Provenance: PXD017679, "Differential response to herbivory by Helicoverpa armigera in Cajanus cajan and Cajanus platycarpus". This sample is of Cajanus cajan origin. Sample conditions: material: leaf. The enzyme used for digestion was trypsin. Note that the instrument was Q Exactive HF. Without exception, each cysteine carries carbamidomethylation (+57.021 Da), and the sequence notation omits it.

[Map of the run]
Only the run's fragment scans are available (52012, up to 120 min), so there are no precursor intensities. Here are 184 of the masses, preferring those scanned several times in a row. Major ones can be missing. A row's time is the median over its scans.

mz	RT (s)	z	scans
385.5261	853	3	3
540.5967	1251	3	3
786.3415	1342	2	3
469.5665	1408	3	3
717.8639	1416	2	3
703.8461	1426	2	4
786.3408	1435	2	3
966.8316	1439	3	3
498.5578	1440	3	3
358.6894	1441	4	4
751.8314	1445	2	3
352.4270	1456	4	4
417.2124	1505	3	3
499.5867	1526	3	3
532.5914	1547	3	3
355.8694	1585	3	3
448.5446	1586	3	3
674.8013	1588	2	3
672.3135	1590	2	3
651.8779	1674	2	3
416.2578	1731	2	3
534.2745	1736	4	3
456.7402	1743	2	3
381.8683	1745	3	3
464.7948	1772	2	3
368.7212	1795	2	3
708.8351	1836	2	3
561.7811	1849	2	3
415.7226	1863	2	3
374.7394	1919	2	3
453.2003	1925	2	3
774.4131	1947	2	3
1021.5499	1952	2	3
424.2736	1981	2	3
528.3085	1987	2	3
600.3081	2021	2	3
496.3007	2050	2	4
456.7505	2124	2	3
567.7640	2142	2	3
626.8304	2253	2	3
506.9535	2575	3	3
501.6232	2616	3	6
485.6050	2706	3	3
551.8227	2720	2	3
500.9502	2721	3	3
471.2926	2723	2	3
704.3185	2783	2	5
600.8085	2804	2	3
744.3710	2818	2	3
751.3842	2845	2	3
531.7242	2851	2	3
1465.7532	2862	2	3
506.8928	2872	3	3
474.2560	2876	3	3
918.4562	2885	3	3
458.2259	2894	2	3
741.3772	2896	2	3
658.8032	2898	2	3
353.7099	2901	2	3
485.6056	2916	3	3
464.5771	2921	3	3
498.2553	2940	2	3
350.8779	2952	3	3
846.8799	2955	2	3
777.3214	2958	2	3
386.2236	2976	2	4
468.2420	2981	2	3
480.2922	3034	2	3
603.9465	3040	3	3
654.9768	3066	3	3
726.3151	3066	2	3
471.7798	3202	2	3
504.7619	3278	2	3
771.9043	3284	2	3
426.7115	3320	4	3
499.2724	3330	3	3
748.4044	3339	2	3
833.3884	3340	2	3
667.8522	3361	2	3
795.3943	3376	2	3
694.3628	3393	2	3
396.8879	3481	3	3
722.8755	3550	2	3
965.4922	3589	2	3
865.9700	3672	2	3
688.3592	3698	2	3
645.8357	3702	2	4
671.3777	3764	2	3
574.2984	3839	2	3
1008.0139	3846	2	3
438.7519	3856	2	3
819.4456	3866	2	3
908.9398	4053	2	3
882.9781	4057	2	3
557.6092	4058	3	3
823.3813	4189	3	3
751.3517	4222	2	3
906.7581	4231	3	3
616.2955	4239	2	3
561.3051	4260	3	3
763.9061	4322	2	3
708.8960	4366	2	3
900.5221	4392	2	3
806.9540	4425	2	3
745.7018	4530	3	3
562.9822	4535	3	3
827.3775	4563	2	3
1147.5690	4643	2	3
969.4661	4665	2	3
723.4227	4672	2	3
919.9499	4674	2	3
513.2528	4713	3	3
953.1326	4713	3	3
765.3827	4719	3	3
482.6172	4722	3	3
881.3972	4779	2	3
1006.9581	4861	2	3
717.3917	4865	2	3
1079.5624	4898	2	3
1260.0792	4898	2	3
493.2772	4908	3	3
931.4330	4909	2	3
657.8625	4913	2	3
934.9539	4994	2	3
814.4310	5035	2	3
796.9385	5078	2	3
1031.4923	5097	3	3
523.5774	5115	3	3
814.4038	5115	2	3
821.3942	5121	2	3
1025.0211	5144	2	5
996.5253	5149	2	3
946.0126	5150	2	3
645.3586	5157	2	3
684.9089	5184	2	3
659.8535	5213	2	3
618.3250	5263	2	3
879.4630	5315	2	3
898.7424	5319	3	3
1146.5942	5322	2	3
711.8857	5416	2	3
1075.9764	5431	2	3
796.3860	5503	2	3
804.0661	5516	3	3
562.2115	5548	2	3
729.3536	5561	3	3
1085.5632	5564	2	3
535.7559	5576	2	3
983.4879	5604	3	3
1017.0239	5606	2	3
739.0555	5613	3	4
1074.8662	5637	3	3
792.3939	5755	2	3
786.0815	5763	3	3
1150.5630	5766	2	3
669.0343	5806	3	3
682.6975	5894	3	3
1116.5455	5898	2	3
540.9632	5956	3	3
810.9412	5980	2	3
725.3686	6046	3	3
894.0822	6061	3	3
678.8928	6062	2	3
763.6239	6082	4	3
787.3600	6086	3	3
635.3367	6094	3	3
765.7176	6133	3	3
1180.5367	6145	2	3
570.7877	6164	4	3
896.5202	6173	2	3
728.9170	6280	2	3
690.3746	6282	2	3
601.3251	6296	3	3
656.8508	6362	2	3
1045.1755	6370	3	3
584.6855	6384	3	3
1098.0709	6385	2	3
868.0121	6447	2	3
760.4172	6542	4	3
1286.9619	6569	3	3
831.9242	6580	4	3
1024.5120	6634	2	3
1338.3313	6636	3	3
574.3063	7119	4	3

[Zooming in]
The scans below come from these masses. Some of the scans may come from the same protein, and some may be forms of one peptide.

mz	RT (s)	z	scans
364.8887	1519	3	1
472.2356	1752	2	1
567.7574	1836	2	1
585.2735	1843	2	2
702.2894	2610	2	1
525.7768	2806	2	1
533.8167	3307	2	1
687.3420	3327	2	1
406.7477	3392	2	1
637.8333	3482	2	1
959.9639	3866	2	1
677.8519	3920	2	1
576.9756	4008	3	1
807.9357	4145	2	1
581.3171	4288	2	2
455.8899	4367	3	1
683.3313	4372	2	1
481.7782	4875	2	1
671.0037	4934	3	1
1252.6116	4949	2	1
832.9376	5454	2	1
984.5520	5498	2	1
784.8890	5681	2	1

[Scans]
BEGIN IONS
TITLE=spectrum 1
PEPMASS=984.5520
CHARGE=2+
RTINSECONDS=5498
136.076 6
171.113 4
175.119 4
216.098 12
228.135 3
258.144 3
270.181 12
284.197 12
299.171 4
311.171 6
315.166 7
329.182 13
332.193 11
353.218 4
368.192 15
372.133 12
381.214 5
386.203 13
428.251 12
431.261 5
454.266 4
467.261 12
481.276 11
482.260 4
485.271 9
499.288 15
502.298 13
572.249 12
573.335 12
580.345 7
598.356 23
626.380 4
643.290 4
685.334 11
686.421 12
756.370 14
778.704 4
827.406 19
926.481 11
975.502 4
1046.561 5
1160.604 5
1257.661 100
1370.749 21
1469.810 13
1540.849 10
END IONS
Marked peaks:
y3: 332.193
y4: 431.261
y5: 502.298
y6: 573.335
y7: 686.421
y10: 1046.561
y11: 1160.604
y12: 1257.661
y13: 1370.749
y14: 1469.810
y15: 1540.849
b3: 329.182
b4: 428.251
b5: 499.288
b6: 598.356
y2-NH3: 258.144
y3-NH3: 315.166
y5-NH3: 485.271
b3-H2O: 311.171
b5-H2O: 481.276
b5-NH3: 482.260
b6-H2O: 580.345
internal VA: 171.113
internal SQ: 216.098
internal QV: 228.135
internal VAV: 270.181
internal AVI: 284.197
internal QVA: 299.171
internal PNC: 372.133
internal SQVA: 386.203
internal PNCSI: 572.249
internal PNCSIL: 685.334
Call: LSQVAVIPNCSILAAVGQK
Estimated confidence: very strong, 99%
Other candidates: none

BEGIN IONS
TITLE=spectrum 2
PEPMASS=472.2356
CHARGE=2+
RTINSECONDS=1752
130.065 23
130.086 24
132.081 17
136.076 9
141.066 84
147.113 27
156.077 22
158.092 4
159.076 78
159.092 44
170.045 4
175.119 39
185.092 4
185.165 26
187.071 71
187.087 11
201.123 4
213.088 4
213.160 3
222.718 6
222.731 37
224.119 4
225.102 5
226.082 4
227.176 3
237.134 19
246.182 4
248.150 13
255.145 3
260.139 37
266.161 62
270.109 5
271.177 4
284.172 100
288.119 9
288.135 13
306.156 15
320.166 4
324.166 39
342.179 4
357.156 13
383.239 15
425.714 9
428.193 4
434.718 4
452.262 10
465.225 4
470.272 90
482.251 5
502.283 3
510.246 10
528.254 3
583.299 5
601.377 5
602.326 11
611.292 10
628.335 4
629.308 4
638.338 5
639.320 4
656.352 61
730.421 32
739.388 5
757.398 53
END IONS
Marked peaks:
y1: 147.113
y2: 284.172
y3: 383.239
y4: 470.272
y5: 656.352
y6: 757.398
b2: 187.071
b3: 288.119
y1-NH3: 130.086
y2-H2O: 266.161
y4-H2O: 452.262
y5-H2O: 638.338
y5-NH3: 639.320
y5-NH3++: 320.166
y6-H2O: 739.388
y7-H2O++: 434.718
b3-H2O: 270.109
a2: 159.076
internal VH: 237.134
internal TW-CO: 260.139
internal TW: 288.135
internal SVH-H2O: 306.156
internal SVH: 324.166
internal WSVH: 510.246
imm. W: 159.092
Call: GETWSVHK
Estimated confidence: very strong, 99%
Other candidates: none

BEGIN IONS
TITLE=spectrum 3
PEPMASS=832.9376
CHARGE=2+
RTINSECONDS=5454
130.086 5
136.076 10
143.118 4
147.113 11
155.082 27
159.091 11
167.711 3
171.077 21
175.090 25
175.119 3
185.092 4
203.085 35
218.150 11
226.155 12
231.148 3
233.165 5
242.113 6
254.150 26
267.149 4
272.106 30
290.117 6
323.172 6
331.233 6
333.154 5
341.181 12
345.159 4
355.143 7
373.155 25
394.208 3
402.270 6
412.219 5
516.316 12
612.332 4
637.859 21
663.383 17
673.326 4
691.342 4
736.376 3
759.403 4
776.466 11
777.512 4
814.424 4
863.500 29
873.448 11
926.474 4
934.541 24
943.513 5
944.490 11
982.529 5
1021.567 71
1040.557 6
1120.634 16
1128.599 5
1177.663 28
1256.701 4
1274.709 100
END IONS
Marked peaks:
y1: 147.113
y2: 218.150
y3: 331.233
y4: 402.270
y5: 516.316
y6: 663.383
y7: 776.466
y8: 863.500
y9: 934.541
y10: 1021.567
y11: 1120.634
y12: 1177.663
y13: 1274.709
y13++: 637.859
b2: 203.085
b3: 290.117
y1-NH3: 130.086
y13-H2O: 1256.701
b3-H2O: 272.106
b4-H2O: 373.155
a2: 175.090
internal PG: 155.082
internal PGV: 254.150
internal FNA: 333.154
internal PGVS: 341.181
internal PGVSA: 412.219
Call: MASTPGVSASLFNALAK
Estimated confidence: very strong, 99%
Other candidates: none

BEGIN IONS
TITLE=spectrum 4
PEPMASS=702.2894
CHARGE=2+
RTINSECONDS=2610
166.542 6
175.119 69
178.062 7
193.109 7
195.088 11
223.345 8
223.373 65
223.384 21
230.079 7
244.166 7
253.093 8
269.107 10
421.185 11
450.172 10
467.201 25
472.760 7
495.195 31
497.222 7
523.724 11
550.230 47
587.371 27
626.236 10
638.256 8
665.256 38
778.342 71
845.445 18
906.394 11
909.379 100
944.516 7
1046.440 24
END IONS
Marked peaks:
y1: 175.119
y3: 421.185
y4: 550.230
y5: 665.256
y6: 778.342
y7: 909.379
y8: 1046.440
y8++: 523.724
y10++: 638.256
b5: 495.195
b6: 626.236
a5: 467.201
internal ND: 230.079
internal DH: 253.093
internal HM: 269.107
internal DHML: 497.222
Call: GANDHMLDEMDR
Estimated confidence: very strong, 99%
Other candidates: none

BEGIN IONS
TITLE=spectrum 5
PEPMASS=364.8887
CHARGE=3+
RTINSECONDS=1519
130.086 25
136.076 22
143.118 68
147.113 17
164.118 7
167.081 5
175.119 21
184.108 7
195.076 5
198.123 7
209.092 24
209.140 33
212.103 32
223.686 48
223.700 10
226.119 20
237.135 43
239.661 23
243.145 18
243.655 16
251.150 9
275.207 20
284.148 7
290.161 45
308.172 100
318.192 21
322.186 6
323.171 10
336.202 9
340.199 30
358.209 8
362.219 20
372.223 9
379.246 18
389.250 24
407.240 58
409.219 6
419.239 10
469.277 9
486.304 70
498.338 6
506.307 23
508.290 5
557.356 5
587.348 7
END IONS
Marked peaks:
y1: 147.113
y2: 275.207
y3: 389.250
y4: 486.304
y4++: 243.655
y5: 587.348
b3: 308.172
b4: 407.240
b5: 506.307
y1-NH3: 130.086
y3-NH3: 372.223
y4-NH3: 469.277
b3-H2O: 290.161
a2: 143.118
a4: 379.246
internal PN-CO: 184.108
internal HV-CO: 209.140
internal PN: 212.103
internal HV: 237.135
internal NK: 243.145
internal IH: 251.150
internal HVV: 336.202
internal PNK: 340.199
Call: GIHVVTPNKK
Estimated confidence: very strong, 99%
Other candidates: none

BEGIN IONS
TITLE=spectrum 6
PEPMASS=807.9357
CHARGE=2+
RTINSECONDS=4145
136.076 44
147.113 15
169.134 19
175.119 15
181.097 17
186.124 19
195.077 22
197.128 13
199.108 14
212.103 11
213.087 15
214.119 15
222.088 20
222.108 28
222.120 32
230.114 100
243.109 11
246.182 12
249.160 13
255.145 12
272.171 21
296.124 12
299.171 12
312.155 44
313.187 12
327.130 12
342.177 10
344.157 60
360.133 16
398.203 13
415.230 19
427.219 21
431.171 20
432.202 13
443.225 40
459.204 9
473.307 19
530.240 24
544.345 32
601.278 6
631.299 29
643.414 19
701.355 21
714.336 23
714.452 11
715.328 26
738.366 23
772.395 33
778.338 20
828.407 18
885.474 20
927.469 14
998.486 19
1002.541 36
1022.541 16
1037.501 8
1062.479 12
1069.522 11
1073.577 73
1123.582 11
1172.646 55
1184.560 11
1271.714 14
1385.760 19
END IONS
Marked peaks:
y1: 147.113
y2: 246.182
y4: 473.307
y5: 544.345
y6: 643.414
y7: 714.452
y9: 1002.541
y10: 1073.577
y11: 1172.646
y12: 1271.714
y13: 1385.760
b2: 230.114
b3: 344.157
b4: 443.225
b2-H2O: 212.103
b2-NH3: 213.087
b3-NH3: 327.130
a4: 415.230
internal QAV: 299.171
internal NVV: 313.187
internal QNV: 342.177
internal ACQ: 360.133
internal ACQA: 431.171
internal VACQ: 459.204
Call: TQNVVACQAVANIVK
Estimated confidence: very strong, 99%
Other candidates: none

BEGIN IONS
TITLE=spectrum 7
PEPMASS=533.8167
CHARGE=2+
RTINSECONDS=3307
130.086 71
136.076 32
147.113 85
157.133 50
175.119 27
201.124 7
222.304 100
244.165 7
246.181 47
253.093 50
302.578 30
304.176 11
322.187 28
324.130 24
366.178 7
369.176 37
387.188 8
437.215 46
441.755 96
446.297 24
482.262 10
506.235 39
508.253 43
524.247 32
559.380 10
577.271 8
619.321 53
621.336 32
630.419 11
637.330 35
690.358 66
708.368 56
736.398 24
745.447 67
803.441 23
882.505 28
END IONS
Marked peaks:
y1: 147.113
y2: 246.181
y4: 446.297
y5: 559.380
y6: 630.419
y7: 745.447
y8: 882.505
y8++: 441.755
b3: 322.187
b4: 437.215
b5: 508.253
b6: 621.336
b7: 708.368
y1-NH3: 130.086
b3-H2O: 304.176
b7-H2O: 690.358
b8-H2O: 803.441
a2: 157.133
internal LS: 201.124
internal HD: 253.093
internal HDA: 324.130
internal LHD: 366.178
internal DALS: 387.188
Call: ALHDALSIVK
Estimated confidence: very strong, 99%
Other candidates: none

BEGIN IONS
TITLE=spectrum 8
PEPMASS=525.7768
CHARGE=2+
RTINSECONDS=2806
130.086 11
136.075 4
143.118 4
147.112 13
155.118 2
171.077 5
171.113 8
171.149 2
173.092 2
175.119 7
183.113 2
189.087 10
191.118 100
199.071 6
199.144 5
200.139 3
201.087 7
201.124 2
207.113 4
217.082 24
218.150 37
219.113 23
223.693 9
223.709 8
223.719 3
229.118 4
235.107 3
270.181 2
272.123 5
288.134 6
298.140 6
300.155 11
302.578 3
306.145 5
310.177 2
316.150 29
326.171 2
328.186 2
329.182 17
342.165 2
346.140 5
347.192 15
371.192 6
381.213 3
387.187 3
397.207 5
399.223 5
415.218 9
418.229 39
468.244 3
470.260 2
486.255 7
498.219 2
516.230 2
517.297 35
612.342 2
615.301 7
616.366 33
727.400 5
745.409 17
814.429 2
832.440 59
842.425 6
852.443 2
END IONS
Marked peaks:
y1: 147.112
y2: 218.150
y3: 347.192
y4: 418.229
y5: 517.297
y6: 616.366
y7: 745.409
y8: 832.440
b2: 219.113
b3: 306.145
y1-NH3: 130.086
y2-H2O: 200.139
y2-NH3: 201.124
y3-H2O: 329.182
y7-H2O: 727.400
y8-H2O: 814.429
b3-H2O: 288.134
a2: 191.118
internal VA-CO: 143.118
internal VA: 171.113
internal VV-CO: 171.149
internal AE-CO: 173.092
internal SE-CO: 189.087
internal SE-H2O: 199.071
internal VV: 199.144
internal AE: 201.087
internal FS-CO: 207.113
internal SE: 217.082
internal EV: 229.118
internal FS: 235.107
internal VVA: 270.181
internal AEA: 272.123
internal SEV-H2O: 298.140
internal VAE: 300.155
internal EVV-H2O: 310.177
internal SEV: 316.150
internal EVV: 328.186
internal VAEA: 371.192
internal EVVA: 399.223
internal SEVV: 415.218
Call: AFSEVVAEAK
Estimated confidence: very strong, 99%
Other candidates: none

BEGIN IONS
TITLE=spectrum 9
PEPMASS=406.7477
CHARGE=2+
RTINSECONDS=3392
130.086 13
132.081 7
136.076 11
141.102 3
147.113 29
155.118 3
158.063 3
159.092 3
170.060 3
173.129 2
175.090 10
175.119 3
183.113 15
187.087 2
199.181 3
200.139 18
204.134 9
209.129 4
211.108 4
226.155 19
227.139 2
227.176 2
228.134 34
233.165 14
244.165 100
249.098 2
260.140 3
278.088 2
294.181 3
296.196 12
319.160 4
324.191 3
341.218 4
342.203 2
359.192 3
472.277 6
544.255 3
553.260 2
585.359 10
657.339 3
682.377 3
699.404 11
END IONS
Marked peaks:
y1: 147.113
y2: 244.165
y3: 359.192
y4: 472.277
y5: 585.359
y6: 699.404
b2: 228.134
b3: 341.218
y1-NH3: 130.086
y2-H2O: 226.155
y2-NH3: 227.139
y6-NH3: 682.377
b2-NH3: 211.108
b3-NH3: 324.191
a2: 200.139
internal IL-CO: 199.181
internal IL: 227.176
internal ILD: 342.203
Call: INILDPK
Estimated confidence: weak, 50%
Other candidates: LNILDPK [weak, 50%]
I/L variants: identical fragment masses.

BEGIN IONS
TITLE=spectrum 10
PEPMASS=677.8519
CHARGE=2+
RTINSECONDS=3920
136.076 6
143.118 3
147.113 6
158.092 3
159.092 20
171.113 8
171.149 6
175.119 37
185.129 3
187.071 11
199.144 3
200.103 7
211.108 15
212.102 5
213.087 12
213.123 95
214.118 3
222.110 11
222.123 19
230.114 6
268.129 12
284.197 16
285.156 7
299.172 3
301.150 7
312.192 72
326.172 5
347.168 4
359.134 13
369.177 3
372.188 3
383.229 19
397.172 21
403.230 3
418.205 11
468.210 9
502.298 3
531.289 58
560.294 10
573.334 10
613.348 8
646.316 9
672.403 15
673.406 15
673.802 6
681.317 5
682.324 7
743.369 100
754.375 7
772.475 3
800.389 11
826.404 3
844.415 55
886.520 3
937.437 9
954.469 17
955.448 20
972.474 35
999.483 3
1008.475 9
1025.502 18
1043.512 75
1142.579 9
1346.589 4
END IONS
Marked peaks:
y1: 175.119
y3: 347.168
y4: 418.205
y5: 531.289
y6: 646.316
y7: 743.369
y7++: 372.188
y8: 844.415
y9: 972.474
y10: 1043.512
y11: 1142.579
b2: 213.123
b3: 312.192
b4: 383.229
y1-NH3: 158.092
y8-H2O: 826.404
y9-H2O: 954.469
y9-NH3: 955.448
y10-H2O: 1025.502
a2: 185.129
a3: 284.197
internal VA-CO: 143.118
internal VA: 171.113
internal VV-CO: 171.149
internal VV: 199.144
internal AQ: 200.103
internal QT-H2O: 212.102
internal PD: 213.087
internal QT: 230.114
internal VAQ: 299.172
internal AQT: 301.150
internal PDI: 326.172
Call: [+42.0106]-AVVAQTPDIAGDR
Estimated confidence: very strong, 99%
Other candidates: none

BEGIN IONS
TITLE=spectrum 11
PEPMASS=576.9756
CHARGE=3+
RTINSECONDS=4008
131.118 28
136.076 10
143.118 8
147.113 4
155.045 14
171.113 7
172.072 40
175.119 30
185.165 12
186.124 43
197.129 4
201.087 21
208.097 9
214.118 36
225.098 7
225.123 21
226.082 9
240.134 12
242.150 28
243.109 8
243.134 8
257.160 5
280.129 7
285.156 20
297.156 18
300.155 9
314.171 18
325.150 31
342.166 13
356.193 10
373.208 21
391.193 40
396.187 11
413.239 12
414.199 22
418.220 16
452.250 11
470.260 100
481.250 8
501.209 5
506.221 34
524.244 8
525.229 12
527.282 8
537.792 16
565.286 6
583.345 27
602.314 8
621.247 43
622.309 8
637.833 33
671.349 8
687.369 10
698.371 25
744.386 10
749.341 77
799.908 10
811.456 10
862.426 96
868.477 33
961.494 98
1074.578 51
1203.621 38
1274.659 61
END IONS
Marked peaks:
y1: 175.119
y3: 391.193
y4: 506.221
y5: 621.247
y7: 862.426
y8: 961.494
y8++: 481.250
y9: 1074.578
y9++: 537.792
y10: 1203.621
y10++: 602.314
y11: 1274.659
y11++: 637.833
y12++: 687.369
y13++: 744.386
b2: 242.150
b3: 356.193
y14-NH3++: 799.908
b2-NH3: 225.123
internal VA-CO: 143.118
internal VA: 171.113
internal NV-CO: 186.124
internal AE: 201.087
internal NV: 214.118
internal QN: 243.109
internal EI: 243.134
internal NVA: 285.156
internal VAE: 300.155
internal AEI: 314.171
internal VAEI: 413.239
internal NVAE: 414.199
Call: IQNVAEIVVK[+14.0157]DDSER
Estimated confidence: very weak, 25%
Other candidates: none

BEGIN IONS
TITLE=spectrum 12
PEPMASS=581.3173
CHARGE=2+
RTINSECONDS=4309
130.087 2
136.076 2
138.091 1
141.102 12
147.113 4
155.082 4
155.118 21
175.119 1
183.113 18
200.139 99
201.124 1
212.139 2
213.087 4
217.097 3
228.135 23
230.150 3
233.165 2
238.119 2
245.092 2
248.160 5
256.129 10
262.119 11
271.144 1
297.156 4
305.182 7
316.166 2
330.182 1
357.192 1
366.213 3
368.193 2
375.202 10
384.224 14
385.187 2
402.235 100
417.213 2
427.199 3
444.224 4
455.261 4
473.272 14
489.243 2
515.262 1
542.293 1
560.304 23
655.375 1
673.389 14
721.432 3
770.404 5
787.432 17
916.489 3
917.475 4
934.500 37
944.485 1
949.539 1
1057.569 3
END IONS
Marked peaks:
y1: 147.113
y2: 248.160
y3: 305.182
y4: 402.235
y5: 473.272
y6: 560.304
y7: 673.389
y8: 787.432
y9: 934.500
b2: 228.135
b3: 375.202
b4: 489.243
y1-NH3: 130.087
y2-H2O: 230.150
y4-H2O: 384.224
y5-H2O: 455.261
y6-H2O: 542.293
y7-H2O: 655.375
y8-NH3: 770.404
y9-H2O: 916.489
y9-NH3: 917.475
b3-H2O: 357.192
a2: 200.139
internal PG: 155.082
internal LS-H2O: 183.113
internal LS: 201.124
internal SAP-H2O: 238.119
internal SAP: 256.129
internal FN: 262.119
Call: NIFNLSAPGTK
Estimated confidence: very strong, 99%
Other candidates: none

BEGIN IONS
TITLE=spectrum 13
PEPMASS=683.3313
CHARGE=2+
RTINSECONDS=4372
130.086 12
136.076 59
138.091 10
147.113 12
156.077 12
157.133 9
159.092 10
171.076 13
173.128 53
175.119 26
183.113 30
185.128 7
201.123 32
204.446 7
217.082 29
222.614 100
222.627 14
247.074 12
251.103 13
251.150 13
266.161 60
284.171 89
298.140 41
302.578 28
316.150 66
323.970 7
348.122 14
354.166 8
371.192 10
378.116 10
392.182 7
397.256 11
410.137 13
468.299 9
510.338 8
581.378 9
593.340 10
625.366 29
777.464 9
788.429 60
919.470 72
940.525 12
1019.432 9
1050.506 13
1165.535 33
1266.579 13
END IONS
Marked peaks:
y1: 147.113
y2: 284.171
y3: 397.256
y4: 510.338
y5: 625.366
y6: 788.429
y7: 919.470
y8: 1050.506
y9: 1165.535
y10: 1266.579
b2: 201.123
b3: 316.150
y1-NH3: 130.086
y2-H2O: 266.161
b2-H2O: 183.113
b3-H2O: 298.140
a2: 173.128
internal TD: 217.082
internal DM: 247.074
internal IH: 251.150
internal TDM: 348.122
internal DMM: 378.116
internal YDL: 392.182
internal MYD: 410.137
imm. Y: 136.076
Call: VTDMMYDLIHK
Estimated confidence: very strong, 99%
Other candidates: none

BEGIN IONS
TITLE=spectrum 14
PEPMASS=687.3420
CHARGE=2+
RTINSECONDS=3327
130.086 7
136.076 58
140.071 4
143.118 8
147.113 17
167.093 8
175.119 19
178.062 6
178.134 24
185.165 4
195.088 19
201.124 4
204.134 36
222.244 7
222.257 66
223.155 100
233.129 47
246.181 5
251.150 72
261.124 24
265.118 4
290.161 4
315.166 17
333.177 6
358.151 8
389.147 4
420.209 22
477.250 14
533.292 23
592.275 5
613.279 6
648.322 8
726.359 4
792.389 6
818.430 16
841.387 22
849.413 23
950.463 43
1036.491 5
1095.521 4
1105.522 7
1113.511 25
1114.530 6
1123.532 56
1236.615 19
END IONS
Marked peaks:
y1: 147.113
y2: 204.134
y3: 333.177
y4: 420.209
y5: 533.292
y6: 648.322
y8: 818.430
y10: 1036.491
y11: 1123.532
y12: 1236.615
b2: 251.150
b6: 613.279
b7: 726.359
b8: 841.387
y1-NH3: 130.086
y3-H2O: 315.166
y11-H2O: 1105.522
a2: 223.155
internal LS: 201.124
Call: HLSSMGLDLSEGK
Estimated confidence: very strong, 99%
Other candidates: none

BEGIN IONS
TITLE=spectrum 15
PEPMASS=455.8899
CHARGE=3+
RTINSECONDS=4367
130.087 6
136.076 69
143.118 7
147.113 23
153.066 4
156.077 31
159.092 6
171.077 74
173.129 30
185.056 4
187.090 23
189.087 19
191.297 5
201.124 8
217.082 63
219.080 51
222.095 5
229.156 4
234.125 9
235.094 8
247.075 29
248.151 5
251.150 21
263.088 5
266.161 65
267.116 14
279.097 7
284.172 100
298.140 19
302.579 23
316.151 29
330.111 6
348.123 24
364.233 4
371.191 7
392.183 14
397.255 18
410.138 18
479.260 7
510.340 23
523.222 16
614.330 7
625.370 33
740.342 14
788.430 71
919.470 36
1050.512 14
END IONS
Same neutral mass as scan 13, in a different charge state and at about the same time. Recurring here: scan 13's y1, y2, y3, y4, y5, y6, y7 and y8.
Marked peaks:
y1: 147.113
y2: 284.172
y3: 397.255
y4: 510.340
y5: 625.370
y6: 788.430
y7: 919.470
y8: 1050.512
b2: 201.124
b3: 316.151
y1-NH3: 130.087
y2-H2O: 266.161
b3-H2O: 298.140
a2: 173.129
internal TD-CO: 189.087
internal TD: 217.082
internal DM-CO: 219.080
internal MM-CO: 235.094
internal DM: 247.075
internal IH: 251.150
internal MM: 263.088
internal YD: 279.097
internal TDM-H2O: 330.111
internal TDM: 348.123
internal LIH: 364.233
internal YDL: 392.183
internal MYD: 410.138
internal DLIH: 479.260
internal MYDL: 523.222
imm. Y: 136.076
Call: VTDMMYDLIHK
Estimated confidence: very strong, 99%
Other candidates: none

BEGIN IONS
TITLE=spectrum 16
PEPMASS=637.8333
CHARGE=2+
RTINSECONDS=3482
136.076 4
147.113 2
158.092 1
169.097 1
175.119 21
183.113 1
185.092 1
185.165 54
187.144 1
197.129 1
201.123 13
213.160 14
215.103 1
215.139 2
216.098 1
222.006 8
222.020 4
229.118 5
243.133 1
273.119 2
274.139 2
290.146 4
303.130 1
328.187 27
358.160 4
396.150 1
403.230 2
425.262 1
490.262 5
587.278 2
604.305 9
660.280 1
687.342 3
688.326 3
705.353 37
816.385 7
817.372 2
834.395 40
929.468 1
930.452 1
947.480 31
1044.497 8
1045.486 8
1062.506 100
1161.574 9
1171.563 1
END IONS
Marked peaks:
y1: 175.119
y7: 834.395
y8: 947.480
y9: 1062.506
y10: 1161.574
b2: 213.160
b3: 328.187
y1-NH3: 158.092
y7-H2O: 816.385
y7-NH3: 817.372
y8-H2O: 929.468
y8-NH3: 930.452
y9-H2O: 1044.497
y9-NH3: 1045.486
a2: 185.165
internal DI-CO: 201.123
internal VD: 215.103
internal DI: 229.118
Call: LVDIVQTDSER
Estimated confidence: strong, 95%
Other candidates: none

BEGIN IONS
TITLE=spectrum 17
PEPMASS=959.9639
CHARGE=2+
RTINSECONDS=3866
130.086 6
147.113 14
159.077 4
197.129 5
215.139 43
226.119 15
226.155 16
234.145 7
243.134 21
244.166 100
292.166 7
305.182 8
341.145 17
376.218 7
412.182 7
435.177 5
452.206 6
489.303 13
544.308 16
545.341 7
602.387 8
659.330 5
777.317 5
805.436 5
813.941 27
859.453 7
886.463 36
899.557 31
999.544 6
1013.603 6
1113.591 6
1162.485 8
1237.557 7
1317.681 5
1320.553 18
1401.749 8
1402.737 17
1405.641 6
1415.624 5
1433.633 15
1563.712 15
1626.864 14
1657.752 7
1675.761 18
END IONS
Marked peaks: no assignments
Call: unidentified

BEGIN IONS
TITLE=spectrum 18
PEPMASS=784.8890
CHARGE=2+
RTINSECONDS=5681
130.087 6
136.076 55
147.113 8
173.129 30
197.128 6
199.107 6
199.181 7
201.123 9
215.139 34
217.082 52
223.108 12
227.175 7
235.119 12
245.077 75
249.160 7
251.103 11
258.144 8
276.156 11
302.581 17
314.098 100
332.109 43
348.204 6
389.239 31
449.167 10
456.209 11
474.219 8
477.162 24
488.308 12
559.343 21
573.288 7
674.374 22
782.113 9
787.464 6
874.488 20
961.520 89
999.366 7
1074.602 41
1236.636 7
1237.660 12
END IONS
Marked peaks:
y1: 147.113
y2: 276.156
y3: 389.239
y4: 488.308
y5: 559.343
y6: 674.374
y8: 874.488
y9: 961.520
y10: 1074.602
y11: 1237.660
b2: 245.077
b3: 332.109
y1-NH3: 130.087
y2-H2O: 258.144
b3-H2O: 314.098
b4-H2O: 477.162
a2: 217.082
internal IS-CO: 173.129
internal IS: 201.123
internal SY-CO: 223.108
internal SY: 251.103
imm. Y: 136.076
Call: DESYISSLDAVLEK
Estimated confidence: very strong, 99%
Other candidates: none

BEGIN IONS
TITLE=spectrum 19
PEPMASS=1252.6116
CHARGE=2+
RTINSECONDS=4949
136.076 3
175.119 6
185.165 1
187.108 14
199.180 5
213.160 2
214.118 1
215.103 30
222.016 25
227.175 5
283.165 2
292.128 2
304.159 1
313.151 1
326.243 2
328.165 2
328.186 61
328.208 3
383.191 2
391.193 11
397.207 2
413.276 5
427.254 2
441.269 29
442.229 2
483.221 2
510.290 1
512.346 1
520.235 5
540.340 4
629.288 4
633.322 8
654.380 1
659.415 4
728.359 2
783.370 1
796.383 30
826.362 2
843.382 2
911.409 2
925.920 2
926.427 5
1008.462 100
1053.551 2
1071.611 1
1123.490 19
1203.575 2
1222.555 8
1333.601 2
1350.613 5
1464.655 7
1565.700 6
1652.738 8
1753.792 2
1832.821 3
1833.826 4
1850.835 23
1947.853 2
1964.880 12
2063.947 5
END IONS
Marked peaks:
y1: 175.119
y2: 304.159
y3: 391.193
y4: 520.235
y5: 633.322
y6: 796.383
y7: 911.409
y8: 1008.462
y9: 1123.490
y10: 1222.555
y11: 1350.613
y12: 1464.655
y13: 1565.700
y14: 1652.738
y15: 1753.792
y16: 1850.835
y16++: 925.920
y17: 1964.880
y18: 2063.947
b2: 215.103
b3: 328.186
b4: 441.269
b5: 540.340
b6: 654.380
y11-NH3: 1333.601
y16-H2O: 1832.821
y16-NH3: 1833.826
y17-NH3: 1947.853
a2: 187.108
a4: 413.276
a5: 512.346
internal VL-CO: 185.165
internal LI-CO: 199.180
internal VL: 213.160
internal VN: 214.118
internal LI: 227.175
internal NPT: 313.151
internal VLI: 326.243
internal PTSTNQ: 629.288
imm. Y: 136.076
Call: DVLIVNPTSTNQVDPDYLESER
Estimated confidence: very strong, 99%
Other candidates: none

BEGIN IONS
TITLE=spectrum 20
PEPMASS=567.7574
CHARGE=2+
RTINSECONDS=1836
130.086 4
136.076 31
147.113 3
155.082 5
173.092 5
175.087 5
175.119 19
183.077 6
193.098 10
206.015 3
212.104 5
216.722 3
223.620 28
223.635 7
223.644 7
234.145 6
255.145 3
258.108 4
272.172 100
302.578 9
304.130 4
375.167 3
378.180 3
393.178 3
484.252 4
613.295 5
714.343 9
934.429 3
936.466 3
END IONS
Marked peaks:
y1: 175.119
y2: 272.172
y4: 484.252
y5: 613.295
y6: 714.343
y8: 934.429
b3: 258.108
y2-NH3: 255.145
b2-H2O: 183.077
a2: 173.092
internal AGYT: 393.178
imm. Y: 136.076
Call: EAGYTEPDPR
Estimated confidence: very strong, 99%
Other candidates: none

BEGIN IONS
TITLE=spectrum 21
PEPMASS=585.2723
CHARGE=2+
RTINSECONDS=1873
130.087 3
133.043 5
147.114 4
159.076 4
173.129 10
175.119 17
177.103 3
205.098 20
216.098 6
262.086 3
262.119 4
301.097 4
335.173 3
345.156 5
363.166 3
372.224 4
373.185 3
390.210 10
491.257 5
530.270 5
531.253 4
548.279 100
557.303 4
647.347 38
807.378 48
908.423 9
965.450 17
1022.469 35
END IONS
Marked peaks:
y1: 175.119
y3: 390.210
y4: 491.257
y5: 548.279
y6: 647.347
y7: 807.378
y8: 908.423
y9: 965.450
y10: 1022.469
b2: 205.098
b3: 262.119
b4: 363.166
y3-NH3: 373.185
y5-H2O: 530.270
y5-NH3: 531.253
b4-H2O: 345.156
a2: 177.103
a4: 335.173
internal GT: 159.076
internal SQ: 216.098
internal TC: 262.086
imm. C(cam): 133.043
Call: FGGTCVGTSQR
Estimated confidence: very strong, 99%
Other candidates: none

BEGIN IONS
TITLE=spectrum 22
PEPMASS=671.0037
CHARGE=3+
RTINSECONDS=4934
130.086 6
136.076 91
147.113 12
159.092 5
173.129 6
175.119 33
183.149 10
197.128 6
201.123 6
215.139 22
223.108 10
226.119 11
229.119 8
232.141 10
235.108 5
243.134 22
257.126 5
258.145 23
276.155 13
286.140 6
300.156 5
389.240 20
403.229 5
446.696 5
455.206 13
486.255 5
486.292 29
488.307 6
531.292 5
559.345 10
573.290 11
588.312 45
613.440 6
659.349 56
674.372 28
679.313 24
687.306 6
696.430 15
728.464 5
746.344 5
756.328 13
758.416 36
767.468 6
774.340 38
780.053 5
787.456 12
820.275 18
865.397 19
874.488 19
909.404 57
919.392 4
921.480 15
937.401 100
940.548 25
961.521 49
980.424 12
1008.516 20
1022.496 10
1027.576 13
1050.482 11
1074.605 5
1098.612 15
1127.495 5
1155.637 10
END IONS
Compared with scan 18, the neutral mass is about 442.23 Da heavier. Shared peaks include that scan's y2, y3, y4, y5, y6, y8, y9 and y10. Moved by the same mass: scan 18's b2 to 687.306 (b6 here), b3 to 774.340 (b7 here).
Marked peaks:
y1: 147.113
y2: 276.155
y3: 389.240
y4: 488.307
y5: 559.345
y6: 674.372
y7: 787.456
y8: 874.488
y9: 961.521
y10: 1074.605
b6: 687.306
b7: 774.340
b8: 937.401
b9: 1050.482
y1-NH3: 130.086
y2-H2O: 258.145
b7-H2O: 756.328
b8-H2O: 919.392
a7: 746.344
a8: 909.404
a9: 1022.496
internal IS-CO: 173.129
internal IS: 201.123
internal LE-CO: 215.139
internal LD: 229.119
internal LE: 243.134
internal DAV: 286.140
internal LDA: 300.156
imm. Y: 136.076
Call: AQSRDESYISSLDAVLEK
Estimated confidence: very strong, 99%
Other candidates: none

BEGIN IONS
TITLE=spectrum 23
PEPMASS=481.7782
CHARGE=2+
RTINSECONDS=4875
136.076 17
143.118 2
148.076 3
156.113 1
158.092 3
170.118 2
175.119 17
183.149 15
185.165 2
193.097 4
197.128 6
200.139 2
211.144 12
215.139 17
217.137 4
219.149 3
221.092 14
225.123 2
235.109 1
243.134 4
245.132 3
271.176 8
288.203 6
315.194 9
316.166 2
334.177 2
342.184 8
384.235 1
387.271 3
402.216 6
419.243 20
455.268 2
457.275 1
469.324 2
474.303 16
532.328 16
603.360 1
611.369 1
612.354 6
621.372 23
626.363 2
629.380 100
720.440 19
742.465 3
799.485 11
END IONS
Marked peaks:
y1: 175.119
y2: 288.203
y3: 419.243
y4: 532.328
y5: 629.380
y5++: 315.194
y6: 742.465
y7: 799.485
b2: 221.092
b3: 334.177
y1-NH3: 158.092
y2-NH3: 271.176
y3-NH3: 402.216
y5-NH3: 612.354
b3-H2O: 316.166
a2: 193.097
internal IP-CO: 183.149
internal IP: 211.144
internal IM-CO: 217.137
internal IM: 245.132
internal PIM: 342.184
internal IPIM: 455.268
imm. Y: 136.076
Call: YGIPIMIR
Estimated confidence: very strong, 99%
Other candidates: none

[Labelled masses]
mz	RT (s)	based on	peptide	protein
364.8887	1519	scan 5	GIHVVTPNKK	ACT domain-containing protein (A0A151SMM2)
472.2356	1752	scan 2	GETWSVHK	ACT domain-containing protein (A0A151SMM2)
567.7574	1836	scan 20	EAGYTEPDPR	ACT domain-containing protein (A0A151SMM2)
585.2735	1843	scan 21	FGGTCVGTSQR	ACT domain-containing protein (A0A151SMM2)
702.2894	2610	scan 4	GANDHMLDEMDR	T-complex protein 1 subunit alpha (A0A151UCC5)
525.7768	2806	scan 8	AFSEVVAEAK	ACT domain-containing protein (A0A151SMM2)
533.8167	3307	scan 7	ALHDALSIVK	T-complex protein 1 subunit alpha (A0A151UCC5)
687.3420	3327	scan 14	HLSSMGLDLSEGK	T-complex protein 1 subunit alpha (A0A151UCC5)
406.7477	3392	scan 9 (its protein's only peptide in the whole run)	INILDPK (I or L uncertain)	Cysteine-rich receptor-like protein kinase 23 (A0A151RIL6) (rests on one peptide)
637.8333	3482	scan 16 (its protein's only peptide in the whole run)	LVDIVQTDSER	Histone-lysine N-methyltransferase, H3 lysine-9 specific SUVH6 (A0A151TJC2) (rests on one peptide)
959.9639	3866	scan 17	no label	-
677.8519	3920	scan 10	[+42.0106]-AVVAQTPDIAGDR	T-complex protein 1 subunit alpha (A0A151UCC5)
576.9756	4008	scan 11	IQNVAEIVVK[+14.0157]DDSER (only a guess)	ACT domain-containing protein (A0A151SMM2), if the peptide is right
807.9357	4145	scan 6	TQNVVACQAVANIVK	T-complex protein 1 subunit alpha (A0A151UCC5)
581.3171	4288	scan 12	NIFNLSAPGTK	ACT domain-containing protein (A0A151SMM2)
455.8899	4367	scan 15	VTDMMYDLIHK	ACT domain-containing protein (A0A151SMM2)
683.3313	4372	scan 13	VTDMMYDLIHK	ACT domain-containing protein (A0A151SMM2)
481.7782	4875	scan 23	YGIPIMIR	ACT domain-containing protein (A0A151SMM2)
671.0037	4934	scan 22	AQSRDESYISSLDAVLEK	ACT domain-containing protein (A0A151SMM2)
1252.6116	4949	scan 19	DVLIVNPTSTNQVDPDYLESER	ACT domain-containing protein (A0A151SMM2)
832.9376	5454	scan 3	MASTPGVSASLFNALAK	ACT domain-containing protein (A0A151SMM2)
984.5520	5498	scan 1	LSQVAVIPNCSILAAVGQK	ACT domain-containing protein (A0A151SMM2)
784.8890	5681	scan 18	DESYISSLDAVLEK	ACT domain-containing protein (A0A151SMM2)

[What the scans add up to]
- Scans 1, 2, 3, 5, 8, 12, 13, 15, 18, 19, 20, 21, 22 and 23: 13 peptides of ACT domain-containing protein (KK1_002252, A0A151SMM2). These scans cover residues 84-102, 128-156, 235-256, 361-379, 479-514, 665-674 and 746-765 of its 916 residues. Scan 11 may belong here too.
- Scans 4, 6, 7, 10 and 14: 5 peptides of T-complex protein 1 subunit alpha (KK1_021122, A0A151UCC5). These scans cover residues 2-14, 22-36, 382-403 and 485-497 of its 546 residues.